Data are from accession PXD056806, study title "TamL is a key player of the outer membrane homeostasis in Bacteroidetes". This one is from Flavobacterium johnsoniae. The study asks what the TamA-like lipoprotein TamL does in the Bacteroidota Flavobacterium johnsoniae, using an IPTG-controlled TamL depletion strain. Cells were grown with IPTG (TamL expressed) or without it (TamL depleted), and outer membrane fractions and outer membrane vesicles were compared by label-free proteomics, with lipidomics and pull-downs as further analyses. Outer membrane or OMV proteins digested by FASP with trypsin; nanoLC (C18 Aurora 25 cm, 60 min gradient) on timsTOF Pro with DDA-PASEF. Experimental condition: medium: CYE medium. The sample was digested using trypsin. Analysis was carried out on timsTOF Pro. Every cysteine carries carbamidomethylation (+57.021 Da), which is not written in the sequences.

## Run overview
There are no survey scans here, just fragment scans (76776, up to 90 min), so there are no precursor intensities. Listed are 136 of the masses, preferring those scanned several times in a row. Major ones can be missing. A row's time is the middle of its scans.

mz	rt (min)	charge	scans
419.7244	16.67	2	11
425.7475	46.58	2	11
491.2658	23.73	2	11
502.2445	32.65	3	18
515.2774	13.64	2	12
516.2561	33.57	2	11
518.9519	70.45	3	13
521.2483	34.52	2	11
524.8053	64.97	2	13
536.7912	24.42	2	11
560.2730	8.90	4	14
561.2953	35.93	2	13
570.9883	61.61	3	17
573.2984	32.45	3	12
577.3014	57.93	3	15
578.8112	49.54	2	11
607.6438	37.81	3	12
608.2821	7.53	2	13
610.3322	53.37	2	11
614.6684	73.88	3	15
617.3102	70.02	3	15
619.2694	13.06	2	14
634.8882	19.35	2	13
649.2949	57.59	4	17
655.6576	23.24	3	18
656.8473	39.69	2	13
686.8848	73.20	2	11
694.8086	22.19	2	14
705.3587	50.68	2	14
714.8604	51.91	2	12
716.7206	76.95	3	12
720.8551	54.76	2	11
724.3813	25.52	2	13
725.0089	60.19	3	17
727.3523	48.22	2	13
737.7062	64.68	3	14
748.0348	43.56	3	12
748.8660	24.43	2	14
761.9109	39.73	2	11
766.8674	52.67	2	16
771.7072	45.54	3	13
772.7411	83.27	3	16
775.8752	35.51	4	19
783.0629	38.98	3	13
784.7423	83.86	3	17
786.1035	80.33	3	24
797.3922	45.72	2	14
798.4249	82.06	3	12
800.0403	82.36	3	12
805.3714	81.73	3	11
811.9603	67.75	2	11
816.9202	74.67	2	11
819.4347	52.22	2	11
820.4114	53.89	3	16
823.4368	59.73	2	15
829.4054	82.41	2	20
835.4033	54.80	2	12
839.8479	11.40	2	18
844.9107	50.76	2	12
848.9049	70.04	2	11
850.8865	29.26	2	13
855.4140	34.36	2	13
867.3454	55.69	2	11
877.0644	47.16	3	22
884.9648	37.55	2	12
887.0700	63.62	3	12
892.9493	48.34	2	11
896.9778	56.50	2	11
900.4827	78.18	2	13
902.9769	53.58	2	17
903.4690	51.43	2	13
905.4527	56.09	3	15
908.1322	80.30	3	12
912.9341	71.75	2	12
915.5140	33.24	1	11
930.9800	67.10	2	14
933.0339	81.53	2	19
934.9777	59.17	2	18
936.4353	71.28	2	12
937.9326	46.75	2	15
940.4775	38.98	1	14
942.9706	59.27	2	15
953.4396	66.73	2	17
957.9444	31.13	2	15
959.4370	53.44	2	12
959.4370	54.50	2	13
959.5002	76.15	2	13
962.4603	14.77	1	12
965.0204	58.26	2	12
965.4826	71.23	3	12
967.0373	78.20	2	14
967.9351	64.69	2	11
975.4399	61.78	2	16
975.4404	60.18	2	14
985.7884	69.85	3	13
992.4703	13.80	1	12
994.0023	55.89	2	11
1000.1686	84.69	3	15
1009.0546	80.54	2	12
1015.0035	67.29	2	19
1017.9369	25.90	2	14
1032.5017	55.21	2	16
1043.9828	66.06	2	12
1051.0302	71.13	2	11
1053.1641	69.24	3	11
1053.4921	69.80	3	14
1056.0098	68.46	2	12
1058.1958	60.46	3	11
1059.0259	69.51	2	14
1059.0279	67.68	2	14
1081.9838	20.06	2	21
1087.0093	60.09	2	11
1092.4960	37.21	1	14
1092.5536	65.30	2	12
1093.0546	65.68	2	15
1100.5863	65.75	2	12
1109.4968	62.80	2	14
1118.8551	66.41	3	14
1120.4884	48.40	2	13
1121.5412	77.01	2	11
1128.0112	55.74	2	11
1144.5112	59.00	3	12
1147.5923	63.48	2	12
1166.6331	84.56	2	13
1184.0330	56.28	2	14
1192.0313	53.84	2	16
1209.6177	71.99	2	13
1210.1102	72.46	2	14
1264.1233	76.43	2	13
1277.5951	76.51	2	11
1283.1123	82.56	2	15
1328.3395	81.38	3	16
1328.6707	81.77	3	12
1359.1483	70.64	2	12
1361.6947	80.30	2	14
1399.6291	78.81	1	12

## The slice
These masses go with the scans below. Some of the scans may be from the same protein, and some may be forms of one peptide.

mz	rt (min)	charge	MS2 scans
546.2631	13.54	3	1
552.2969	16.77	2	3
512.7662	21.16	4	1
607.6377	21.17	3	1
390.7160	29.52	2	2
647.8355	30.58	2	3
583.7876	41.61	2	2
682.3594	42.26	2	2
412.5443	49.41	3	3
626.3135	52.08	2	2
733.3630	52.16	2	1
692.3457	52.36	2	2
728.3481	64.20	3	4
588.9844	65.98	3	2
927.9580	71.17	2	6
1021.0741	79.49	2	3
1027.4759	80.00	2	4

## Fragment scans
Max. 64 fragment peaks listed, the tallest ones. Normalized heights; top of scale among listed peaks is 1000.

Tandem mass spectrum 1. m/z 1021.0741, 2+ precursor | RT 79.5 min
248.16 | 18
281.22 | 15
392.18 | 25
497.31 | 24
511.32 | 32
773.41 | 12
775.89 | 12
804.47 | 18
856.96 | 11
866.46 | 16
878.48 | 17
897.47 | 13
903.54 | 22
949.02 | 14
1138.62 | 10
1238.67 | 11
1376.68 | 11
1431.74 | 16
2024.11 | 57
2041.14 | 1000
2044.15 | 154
Likeliest peptide: VLVQGIGHVGETLVDYLTK
Assignment confidence: 0.90
Assigned peaks:
b5: 497.31
b9: 903.54
b8: 804.47
y2: 248.16
y13: 1431.74

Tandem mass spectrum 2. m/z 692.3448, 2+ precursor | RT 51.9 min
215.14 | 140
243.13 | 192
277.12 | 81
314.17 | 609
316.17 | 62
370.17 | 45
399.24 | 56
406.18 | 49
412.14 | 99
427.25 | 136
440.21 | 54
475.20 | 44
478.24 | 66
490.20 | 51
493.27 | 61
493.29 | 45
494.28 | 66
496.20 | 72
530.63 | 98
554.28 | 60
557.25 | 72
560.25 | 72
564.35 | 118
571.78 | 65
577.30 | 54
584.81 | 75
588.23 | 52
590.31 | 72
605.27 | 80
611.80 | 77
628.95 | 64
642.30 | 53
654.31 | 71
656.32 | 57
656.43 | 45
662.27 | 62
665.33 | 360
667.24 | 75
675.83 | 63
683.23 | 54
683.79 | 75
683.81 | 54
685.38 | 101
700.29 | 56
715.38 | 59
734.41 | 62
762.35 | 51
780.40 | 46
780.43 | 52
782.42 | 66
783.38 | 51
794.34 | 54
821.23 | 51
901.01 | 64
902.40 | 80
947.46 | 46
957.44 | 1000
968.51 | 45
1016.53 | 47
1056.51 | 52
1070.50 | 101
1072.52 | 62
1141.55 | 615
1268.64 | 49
Likeliest peptide: IEAIYEGDFAQK
Assignment confidence: 0.99
Assigned peaks:
y8: 957.44
y10: 1141.55
b3: 314.17
y6: 665.33
b2: 243.13
a2: 215.14
b4: 427.25
y9: 1070.50
b5: 590.31
y4: 493.27

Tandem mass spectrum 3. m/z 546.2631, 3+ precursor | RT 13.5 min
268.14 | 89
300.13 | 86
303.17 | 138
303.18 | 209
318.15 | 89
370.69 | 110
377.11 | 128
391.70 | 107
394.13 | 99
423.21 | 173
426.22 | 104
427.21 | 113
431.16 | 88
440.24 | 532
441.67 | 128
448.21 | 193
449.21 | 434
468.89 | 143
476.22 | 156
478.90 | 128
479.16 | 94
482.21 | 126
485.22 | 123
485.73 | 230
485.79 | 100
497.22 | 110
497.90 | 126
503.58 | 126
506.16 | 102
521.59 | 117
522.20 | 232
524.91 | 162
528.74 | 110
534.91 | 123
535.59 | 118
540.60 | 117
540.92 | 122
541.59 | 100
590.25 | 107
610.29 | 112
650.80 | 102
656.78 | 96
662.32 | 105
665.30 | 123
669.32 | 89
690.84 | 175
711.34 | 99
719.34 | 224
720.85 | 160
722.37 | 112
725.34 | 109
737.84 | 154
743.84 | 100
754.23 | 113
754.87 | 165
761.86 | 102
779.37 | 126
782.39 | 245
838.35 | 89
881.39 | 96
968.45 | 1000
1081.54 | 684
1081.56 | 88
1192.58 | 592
Likeliest peptide: GAANNQLADENVHGAR
Assignment confidence: 0.99
Assigned peaks:
y9: 968.45
y10: 1081.54
y11-NH3: 1192.58
y4: 440.24
y8^2: 449.21
y7: 782.39
y13^2: 719.34
y3: 303.18
y4-NH3: 423.21
y14^2: 754.87
y9-NH3^2: 476.22
y14^3: 503.58
y7^2: 391.70
y12^2: 662.32

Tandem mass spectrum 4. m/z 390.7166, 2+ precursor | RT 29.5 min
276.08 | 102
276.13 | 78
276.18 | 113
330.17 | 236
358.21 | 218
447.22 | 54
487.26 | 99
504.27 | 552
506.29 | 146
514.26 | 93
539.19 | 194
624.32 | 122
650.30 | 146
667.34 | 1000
Likeliest peptide: LYQAASK
Assignment confidence: 0.90
Assigned peaks:
y6: 667.34
y5: 504.27
y4-H2O: 358.21
y6-NH3: 650.30

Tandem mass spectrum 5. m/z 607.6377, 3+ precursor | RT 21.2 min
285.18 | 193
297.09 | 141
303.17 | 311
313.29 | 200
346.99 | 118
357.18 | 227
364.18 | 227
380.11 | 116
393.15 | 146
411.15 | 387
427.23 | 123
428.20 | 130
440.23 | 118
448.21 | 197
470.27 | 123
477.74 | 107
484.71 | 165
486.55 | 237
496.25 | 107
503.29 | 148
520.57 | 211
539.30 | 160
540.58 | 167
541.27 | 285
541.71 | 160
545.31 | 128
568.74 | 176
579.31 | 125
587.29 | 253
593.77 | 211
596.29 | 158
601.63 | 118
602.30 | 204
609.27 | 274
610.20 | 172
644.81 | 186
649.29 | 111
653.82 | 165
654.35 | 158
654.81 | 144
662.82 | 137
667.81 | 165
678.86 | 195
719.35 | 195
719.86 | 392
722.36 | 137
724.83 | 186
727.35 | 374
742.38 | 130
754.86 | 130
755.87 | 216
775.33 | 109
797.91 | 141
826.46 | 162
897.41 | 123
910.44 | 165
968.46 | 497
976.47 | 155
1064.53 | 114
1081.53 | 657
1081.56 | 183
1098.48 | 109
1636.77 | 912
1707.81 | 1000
Relative to scan 3, this peptide measures about 184.12 Da heavier. The peaks in common include that scan's y3, y4, y9, y10, y13^2 and y14^2. Moved by the same mass, divided by the ion's charge: that scan's y8^2 to 541.27 (y10^2 here).
Likeliest peptide: IAGAANNQLADENVHGAR
Assignment confidence: 0.99
Assigned peaks:
y17: 1707.81
y16: 1636.77
y10: 1081.53
y9: 968.46
y3: 303.17
y10^2: 541.27
y13^2: 719.35
y12-NH3^2: 653.82
y5: 539.30
y11-H2O^2: 596.29
b8-H2O: 722.36
y14^2: 754.86
int NQLA: 427.23
y8: 897.41
y4: 440.23
precursor-H2O^3: 601.63
y10-NH3: 1064.53

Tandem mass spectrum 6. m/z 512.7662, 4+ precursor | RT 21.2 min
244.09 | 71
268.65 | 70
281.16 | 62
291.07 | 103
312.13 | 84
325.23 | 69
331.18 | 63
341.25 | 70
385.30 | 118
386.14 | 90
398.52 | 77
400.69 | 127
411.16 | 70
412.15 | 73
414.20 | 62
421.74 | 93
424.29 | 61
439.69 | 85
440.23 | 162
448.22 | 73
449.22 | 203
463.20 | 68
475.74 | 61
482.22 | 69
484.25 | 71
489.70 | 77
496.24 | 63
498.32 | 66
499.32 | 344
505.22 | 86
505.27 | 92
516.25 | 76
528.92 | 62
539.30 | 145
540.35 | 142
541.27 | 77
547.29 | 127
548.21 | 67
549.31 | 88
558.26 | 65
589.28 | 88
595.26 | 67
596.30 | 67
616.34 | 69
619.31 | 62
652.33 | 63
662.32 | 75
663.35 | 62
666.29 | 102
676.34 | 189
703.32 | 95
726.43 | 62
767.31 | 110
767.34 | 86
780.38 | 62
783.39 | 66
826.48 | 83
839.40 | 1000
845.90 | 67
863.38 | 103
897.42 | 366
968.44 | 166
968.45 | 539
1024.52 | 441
Relative to scan 5, this peptide measures about 227.14 Da heavier. Shared peaks include scan 5's y4, y5, y8, y9 and y10^2.
Likeliest peptide: KVIAGAANNQLADENVHGAR
Assignment confidence: 0.90
Assigned peaks:
y9: 968.45
y8: 897.42
y8^2: 449.22
y4: 440.23
y5: 539.30
b6: 540.35
y10^2: 541.27
y12^2: 662.32
b3: 341.25
y11-H2O^2: 596.30
y17-NH3^2: 845.90

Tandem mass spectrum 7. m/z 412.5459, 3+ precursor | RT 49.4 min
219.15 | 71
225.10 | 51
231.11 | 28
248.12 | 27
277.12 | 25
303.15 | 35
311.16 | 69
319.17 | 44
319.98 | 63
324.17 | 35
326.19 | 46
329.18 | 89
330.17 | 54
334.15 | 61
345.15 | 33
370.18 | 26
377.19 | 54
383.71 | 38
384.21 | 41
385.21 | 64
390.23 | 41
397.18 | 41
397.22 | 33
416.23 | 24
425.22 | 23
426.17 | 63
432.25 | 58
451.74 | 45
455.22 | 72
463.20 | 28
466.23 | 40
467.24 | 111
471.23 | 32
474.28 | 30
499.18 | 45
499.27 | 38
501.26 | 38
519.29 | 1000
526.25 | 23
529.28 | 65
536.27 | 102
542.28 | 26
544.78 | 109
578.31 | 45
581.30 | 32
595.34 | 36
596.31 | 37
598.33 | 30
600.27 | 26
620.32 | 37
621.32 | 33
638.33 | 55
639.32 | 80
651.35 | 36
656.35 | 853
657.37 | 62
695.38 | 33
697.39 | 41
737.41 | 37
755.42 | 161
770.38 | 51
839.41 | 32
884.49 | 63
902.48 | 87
Likeliest peptide: FGEFVHSLSGR
Assignment confidence: 0.99
Assigned peaks:
y5: 519.29
y6: 656.35
y7: 755.42
y10^2: 544.78
y10-NH3^2: 536.27
y8: 902.48
y6-NH3: 639.32
y8-H2O: 884.49
y4: 432.25
y6-H2O: 638.33
y8^2: 451.74
y3: 319.17
y7-H2O: 737.41
int VHS: 324.17
b4-H2O: 463.20
int EF: 277.12

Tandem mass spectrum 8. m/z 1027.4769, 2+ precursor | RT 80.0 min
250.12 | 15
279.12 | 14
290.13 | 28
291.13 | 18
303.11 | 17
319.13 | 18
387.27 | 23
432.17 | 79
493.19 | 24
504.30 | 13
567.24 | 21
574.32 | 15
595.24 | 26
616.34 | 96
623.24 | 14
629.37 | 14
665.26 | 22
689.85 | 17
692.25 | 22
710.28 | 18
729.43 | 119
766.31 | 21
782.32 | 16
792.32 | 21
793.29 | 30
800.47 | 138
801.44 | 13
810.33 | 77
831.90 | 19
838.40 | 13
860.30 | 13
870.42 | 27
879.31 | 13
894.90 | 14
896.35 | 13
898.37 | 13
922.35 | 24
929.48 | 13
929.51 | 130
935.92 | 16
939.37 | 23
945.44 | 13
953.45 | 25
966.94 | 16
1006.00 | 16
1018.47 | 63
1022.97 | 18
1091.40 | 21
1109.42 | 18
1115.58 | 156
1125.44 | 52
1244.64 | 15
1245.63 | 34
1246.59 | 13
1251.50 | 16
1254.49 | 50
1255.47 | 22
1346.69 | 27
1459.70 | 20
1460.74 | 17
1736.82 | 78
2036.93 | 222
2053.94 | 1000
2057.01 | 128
Likeliest peptide: MWNYNTEWEALNDVLR
Assignment confidence: 0.99
Assigned peaks:
precursor: 2053.94
y9: 1115.58
y7: 800.47
y8: 929.51
y6: 729.43
y5: 616.34
b3: 432.17
y14: 1736.82
b6: 810.33
precursor-H2O^2: 1018.47
b8: 1125.44
b9: 1254.49
b6-NH3: 793.29
a2: 290.13
b4: 595.24
y15-NH3^2: 953.45
b7-NH3: 922.35
b7: 939.37
y3: 387.27
b5-NH3: 692.25
b6-H2O: 792.32
y12: 1459.70
y10: 1244.64

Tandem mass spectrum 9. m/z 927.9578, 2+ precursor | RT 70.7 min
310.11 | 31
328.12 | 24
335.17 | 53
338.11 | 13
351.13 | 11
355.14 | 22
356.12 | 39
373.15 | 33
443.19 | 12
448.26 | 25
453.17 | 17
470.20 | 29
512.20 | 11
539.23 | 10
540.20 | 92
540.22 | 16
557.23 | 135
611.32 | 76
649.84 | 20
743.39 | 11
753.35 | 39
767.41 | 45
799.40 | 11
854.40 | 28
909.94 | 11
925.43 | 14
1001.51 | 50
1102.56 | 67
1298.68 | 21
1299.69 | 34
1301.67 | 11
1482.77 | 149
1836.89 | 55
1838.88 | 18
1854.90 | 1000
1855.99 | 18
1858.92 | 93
Likeliest peptide: GGSGNPSPVTAYGVYLGMK
Assignment confidence: 0.99
Assigned peaks:
precursor: 1854.90
y14: 1482.77
b7: 557.23
b7-NH3: 540.20
y5: 611.32
y10: 1102.56
y3: 335.17
y9: 1001.51
y7: 767.41
b5-NH3: 356.12
b9: 753.35
b5: 373.15
b6: 470.20
b10: 854.40
y4: 448.26
b5-H2O: 355.14
y12: 1298.68
y12^2: 649.84
b6-NH3: 453.17
b11: 925.43

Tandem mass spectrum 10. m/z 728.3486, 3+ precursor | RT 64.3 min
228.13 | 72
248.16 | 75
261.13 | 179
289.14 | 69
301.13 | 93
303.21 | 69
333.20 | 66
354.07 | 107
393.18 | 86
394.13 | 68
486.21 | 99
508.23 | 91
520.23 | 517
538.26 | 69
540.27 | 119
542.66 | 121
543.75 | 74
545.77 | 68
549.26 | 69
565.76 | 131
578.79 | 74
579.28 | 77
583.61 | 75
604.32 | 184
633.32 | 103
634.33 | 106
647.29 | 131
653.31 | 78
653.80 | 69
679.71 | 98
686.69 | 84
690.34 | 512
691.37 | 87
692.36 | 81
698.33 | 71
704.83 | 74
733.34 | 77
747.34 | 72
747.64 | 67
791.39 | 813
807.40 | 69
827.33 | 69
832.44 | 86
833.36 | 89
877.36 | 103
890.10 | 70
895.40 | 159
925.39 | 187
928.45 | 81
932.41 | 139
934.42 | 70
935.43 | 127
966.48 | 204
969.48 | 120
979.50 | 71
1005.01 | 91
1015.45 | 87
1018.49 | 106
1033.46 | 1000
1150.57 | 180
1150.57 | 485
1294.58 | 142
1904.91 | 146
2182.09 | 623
Likeliest peptide: DMDTVRDVTPYVTGISEER
Assignment confidence: 0.99
Assigned peaks:
b9: 1033.46
y7: 791.39
y4: 520.23
y6: 690.34
y10: 1150.57
int PY: 261.13
b8: 932.41
b10^2: 565.76
b11^2: 647.29
y5: 633.32
b9-H2O^2: 508.23
b9-H2O: 1015.45

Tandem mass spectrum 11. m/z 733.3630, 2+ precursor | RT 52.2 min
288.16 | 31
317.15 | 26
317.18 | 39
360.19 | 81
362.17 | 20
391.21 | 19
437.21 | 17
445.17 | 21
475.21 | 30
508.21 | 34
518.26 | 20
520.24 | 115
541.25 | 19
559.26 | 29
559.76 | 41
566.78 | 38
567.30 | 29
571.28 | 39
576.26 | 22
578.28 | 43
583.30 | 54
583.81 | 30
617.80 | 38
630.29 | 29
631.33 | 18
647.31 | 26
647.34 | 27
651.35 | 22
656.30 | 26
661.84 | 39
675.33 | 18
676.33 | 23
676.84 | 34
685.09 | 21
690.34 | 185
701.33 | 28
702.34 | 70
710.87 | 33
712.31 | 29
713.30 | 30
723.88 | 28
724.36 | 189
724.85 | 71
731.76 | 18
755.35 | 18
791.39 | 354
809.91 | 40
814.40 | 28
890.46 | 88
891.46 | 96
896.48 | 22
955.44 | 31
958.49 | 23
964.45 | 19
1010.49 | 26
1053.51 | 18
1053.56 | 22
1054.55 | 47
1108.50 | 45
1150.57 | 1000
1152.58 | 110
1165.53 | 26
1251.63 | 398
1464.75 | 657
Compared with scan 10, the neutral mass is about 717.31 Da lighter. The peaks in common include scan 10's y4, y6, y7 and y10.
Likeliest peptide: DVTPYVTGISEER
Assignment confidence: 0.99
Assigned peaks:
y10: 1150.57
y11: 1251.63
y7: 791.39
precursor-H2O^2: 724.36
y6: 690.34
y4: 520.24
y8 13C: 891.46
y8: 890.46
int PYV: 360.19
precursor-NH3^2: 724.85
y10-H2O^2: 566.78
y11-NH3^2: 617.80
a3: 288.16
a6: 647.34
b5: 576.26
y9-H2O^2: 518.26
int TPY: 362.17
b6: 675.33
y9: 1053.51
y8-NH3^2: 437.21

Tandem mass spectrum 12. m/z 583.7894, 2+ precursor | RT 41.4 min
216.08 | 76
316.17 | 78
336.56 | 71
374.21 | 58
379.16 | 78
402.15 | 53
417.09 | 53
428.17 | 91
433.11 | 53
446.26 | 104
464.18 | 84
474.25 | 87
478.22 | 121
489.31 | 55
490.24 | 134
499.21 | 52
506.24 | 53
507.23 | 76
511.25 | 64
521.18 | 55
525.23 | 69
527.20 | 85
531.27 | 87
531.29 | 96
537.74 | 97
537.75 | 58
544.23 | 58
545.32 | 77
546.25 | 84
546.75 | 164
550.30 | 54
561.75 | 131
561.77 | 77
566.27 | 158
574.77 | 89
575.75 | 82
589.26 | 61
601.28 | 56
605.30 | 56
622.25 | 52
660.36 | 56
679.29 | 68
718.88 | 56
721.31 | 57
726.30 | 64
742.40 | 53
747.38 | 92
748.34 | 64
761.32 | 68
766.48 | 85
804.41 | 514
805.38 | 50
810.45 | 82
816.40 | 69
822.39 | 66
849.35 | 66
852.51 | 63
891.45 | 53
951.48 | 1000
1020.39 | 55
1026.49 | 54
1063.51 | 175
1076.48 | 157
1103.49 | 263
Likeliest peptide: SQFGSDVLEGK
Assignment confidence: 0.99
Assigned peaks:
y9: 951.48
y8: 804.41
y4: 446.26
y7: 747.38
y10-H2O^2: 531.27
y5: 545.32
b5: 507.23
b8-H2O: 816.40
b7: 721.31
y6: 660.36
b6: 622.25

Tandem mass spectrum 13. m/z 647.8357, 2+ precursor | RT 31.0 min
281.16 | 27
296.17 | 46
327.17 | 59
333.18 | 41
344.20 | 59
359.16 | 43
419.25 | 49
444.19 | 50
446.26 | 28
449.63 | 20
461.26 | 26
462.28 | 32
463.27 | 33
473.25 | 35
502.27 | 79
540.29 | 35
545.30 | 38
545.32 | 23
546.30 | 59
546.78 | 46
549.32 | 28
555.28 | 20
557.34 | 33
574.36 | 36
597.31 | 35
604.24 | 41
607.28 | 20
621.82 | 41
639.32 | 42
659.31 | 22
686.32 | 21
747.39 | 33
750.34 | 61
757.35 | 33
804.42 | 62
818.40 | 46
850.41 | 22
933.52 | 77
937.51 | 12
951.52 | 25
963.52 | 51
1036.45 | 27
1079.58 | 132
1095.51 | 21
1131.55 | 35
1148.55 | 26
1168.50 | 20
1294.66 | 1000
Compared with scan 12, this peptide measures about 128.09 Da heavier. The peaks in common include scan 12's y4, y5, y7 and y8. Moved by the same mass: scan 12's b6 to 750.34 (b7 here).
Likeliest peptide: KSQFGSDVLEGK
Assignment confidence: 0.99
Assigned peaks:
precursor: 1294.66
y8: 804.42
b7: 750.34
b3-NH3: 327.17
b3: 344.20
precursor-NH3^2: 639.32
y3: 333.18
b4-H2O: 473.25
b11-NH3: 1131.55
y7: 747.39
y4: 446.26
b11: 1148.55
y5: 545.32

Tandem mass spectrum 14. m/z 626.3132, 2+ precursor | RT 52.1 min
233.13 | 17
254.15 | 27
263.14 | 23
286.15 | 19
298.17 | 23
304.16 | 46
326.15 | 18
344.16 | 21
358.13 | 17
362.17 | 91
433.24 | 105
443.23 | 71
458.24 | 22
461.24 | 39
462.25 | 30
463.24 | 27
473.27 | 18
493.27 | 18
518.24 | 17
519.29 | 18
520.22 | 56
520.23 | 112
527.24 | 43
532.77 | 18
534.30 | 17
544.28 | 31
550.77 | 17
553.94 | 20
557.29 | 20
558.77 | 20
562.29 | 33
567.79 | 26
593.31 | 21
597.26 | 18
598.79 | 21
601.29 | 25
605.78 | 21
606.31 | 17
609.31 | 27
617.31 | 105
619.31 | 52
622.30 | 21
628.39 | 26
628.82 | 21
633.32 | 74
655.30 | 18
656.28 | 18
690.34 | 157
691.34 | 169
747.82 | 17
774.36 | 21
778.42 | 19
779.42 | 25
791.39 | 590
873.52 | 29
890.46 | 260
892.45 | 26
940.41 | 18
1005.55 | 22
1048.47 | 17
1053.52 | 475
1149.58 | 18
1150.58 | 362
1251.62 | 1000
Compared with scan 11, this peptide measures about 214.10 Da lighter. Shared peaks include that scan's y4, y6, y7, y8, y9 and y10. Moved by the same mass: scan 11's b5 to 362.17 (b3 here), b6 to 461.24 (b4 here).
Likeliest peptide: TPYVTGISEER
Assignment confidence: 0.99
Assigned peaks:
precursor: 1251.62
y7: 791.39
y9: 1053.52
y10: 1150.58
y8: 890.46
y6: 690.34
y4: 520.23
a4: 433.24
precursor-H2O^2: 617.31
b3: 362.17
y5: 633.32
b4-H2O: 443.23
b6: 619.31
y2: 304.16
b4: 461.24
b5: 562.29
b5-H2O: 544.28
b6-H2O: 601.29
int YV: 263.14
y7-NH3: 774.36
b3-H2O: 344.16
y2-H2O: 286.15

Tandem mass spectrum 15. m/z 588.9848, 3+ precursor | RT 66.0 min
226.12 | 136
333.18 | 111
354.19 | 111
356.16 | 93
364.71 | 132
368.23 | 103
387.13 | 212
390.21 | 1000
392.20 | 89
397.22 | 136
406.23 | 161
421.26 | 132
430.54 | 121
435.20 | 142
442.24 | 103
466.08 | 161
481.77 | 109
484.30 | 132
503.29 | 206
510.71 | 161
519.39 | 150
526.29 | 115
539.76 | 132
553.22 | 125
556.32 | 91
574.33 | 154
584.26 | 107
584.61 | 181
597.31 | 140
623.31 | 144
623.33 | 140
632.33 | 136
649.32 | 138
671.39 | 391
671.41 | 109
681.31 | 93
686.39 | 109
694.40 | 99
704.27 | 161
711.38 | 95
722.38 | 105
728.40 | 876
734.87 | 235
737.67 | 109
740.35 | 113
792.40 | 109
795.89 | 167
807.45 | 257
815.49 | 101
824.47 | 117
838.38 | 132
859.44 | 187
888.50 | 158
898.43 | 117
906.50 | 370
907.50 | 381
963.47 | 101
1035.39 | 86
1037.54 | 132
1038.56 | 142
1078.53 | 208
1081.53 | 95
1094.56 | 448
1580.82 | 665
Likeliest peptide: AIIGIHN(+0.98)SVMGPALGGTR
Assignment confidence: 0.95
Assigned peaks:
y4: 390.21
y8: 728.40
y16: 1580.82
b11: 1094.56
y7: 671.39
b9 13C: 907.50
b9: 906.50
b8: 807.45
y5: 503.29
y9: 859.44
b9-H2O: 888.50
y6: 574.33
b13-NH3^2: 623.31
y13^2: 649.32
int GPA: 226.12
y8^2: 364.71
int IGIH: 421.26
b10: 1037.54
y3: 333.18
y8-NH3: 711.38
y6-H2O: 556.32

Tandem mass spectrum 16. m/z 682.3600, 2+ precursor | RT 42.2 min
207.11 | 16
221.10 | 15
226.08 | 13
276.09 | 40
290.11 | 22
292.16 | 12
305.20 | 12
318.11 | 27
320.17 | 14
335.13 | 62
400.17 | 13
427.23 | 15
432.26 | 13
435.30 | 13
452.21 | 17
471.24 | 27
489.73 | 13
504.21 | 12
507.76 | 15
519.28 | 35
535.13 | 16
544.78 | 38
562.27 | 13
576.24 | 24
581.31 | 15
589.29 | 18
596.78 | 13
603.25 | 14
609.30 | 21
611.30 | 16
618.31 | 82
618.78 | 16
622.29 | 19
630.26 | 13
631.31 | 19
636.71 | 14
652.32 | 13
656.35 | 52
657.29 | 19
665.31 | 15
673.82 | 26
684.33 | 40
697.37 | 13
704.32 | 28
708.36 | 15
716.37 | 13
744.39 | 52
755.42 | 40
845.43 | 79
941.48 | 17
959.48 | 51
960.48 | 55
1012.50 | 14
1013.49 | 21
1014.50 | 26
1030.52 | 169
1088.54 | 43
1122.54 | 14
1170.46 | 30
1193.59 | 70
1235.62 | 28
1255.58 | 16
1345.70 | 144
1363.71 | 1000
Relative to scan 7, this peptide measures about 128.09 Da heavier. Shared peaks include that scan's y4, y6, y7 and y10^2.
Likeliest peptide: KFGEFVHSLSGR
Assignment confidence: 0.99
Assigned peaks:
precursor: 1363.71
y11^2: 618.31
b7: 845.43
y6: 656.35
y10: 1088.54
y7: 755.42
y10^2: 544.78
y11: 1235.62
y9-NH3: 1014.50
b5: 609.30
y9-NH3^2: 507.76
a5: 581.31
y4: 432.26
a3: 305.20
Probable second peptide in the scan: NGYANTASYLYK, charge 2, m/z 682.83; its peaks: b3 335.13, y6 744.39, y8 959.48, y9 1030.52, y10 1193.59

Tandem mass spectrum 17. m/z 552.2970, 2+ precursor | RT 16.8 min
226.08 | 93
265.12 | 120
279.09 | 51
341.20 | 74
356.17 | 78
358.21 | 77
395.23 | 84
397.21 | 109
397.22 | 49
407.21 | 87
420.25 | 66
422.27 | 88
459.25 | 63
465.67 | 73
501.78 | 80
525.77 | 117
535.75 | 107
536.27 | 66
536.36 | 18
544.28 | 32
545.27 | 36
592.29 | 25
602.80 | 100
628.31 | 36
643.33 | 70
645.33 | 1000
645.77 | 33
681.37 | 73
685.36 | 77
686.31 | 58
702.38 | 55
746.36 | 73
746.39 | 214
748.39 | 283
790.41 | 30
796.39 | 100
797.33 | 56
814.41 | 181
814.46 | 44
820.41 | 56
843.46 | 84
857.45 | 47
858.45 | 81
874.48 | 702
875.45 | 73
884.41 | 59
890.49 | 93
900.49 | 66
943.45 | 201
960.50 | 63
Likeliest peptide: TQKTPELMR
Assignment confidence: 0.99
Assigned peaks:
y5: 645.33
y7: 874.48
y6: 746.39
y8^2: 501.78
b3: 358.21
b6: 685.36
b4: 459.25
y7-NH3: 857.45
y5-NH3: 628.31

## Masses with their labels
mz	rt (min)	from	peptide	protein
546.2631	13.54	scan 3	GAANNQLADENVHGAR	Leucine dehydrogenase (A0A1M5PV76)
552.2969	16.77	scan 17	TQKTPELMR	Leucine dehydrogenase (A0A1M5PV76)
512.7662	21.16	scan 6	KVIAGAANNQLADENVHGAR	Leucine dehydrogenase (A0A1M5PV76)
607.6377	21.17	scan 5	IAGAANNQLADENVHGAR	Leucine dehydrogenase (A0A1M5PV76)
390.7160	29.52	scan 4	LYQAASK	Leucine dehydrogenase (A0A1M5PV76)
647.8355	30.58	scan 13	KSQFGSDVLEGK	Leucine dehydrogenase (A0A1M5PV76)
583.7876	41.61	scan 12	SQFGSDVLEGK	Leucine dehydrogenase (A0A1M5PV76)
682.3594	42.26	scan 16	KFGEFVHSLSGR	Leucine dehydrogenase (A0A1M5PV76)
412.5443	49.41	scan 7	FGEFVHSLSGR	Leucine dehydrogenase (A0A1M5PV76)
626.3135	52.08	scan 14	TPYVTGISEER	Leucine dehydrogenase (A0A1M5PV76)
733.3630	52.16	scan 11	DVTPYVTGISEER	Leucine dehydrogenase (A0A1M5PV76)
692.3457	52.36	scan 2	IEAIYEGDFAQK	3-methyladenine DNA glycosylase AlkC (A0A1M5M8S9)
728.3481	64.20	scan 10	DMDTVRDVTPYVTGISEER	Leucine dehydrogenase (A0A1M5PV76)
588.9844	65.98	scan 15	AIIGIHN(+0.98)SVMGPALGGTR	Leucine dehydrogenase (A0A1M5PV76)
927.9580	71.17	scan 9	GGSGNPSPVTAYGVYLGMK	Leucine dehydrogenase (A0A1M5PV76)
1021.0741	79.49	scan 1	VLVQGIGHVGETLVDYLTK	Leucine dehydrogenase (A0A1M5PV76)
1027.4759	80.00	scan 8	MWNYNTEWEALNDVLR	Leucine dehydrogenase (A0A1M5PV76)

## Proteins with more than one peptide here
- Scans 1, 3, 4, 5, 6, 7, 8, 9, 10, 11, 12, 13, 14, 15, 16 and 17: 16 peptides of Leucine dehydrogenase (SAMN05444388_10660, A0A1M5PV76). These scans cover residues 66-99, 128-148, 161-198, 202-213, 215-233, 248-254 and 293-312 of its 393 residues.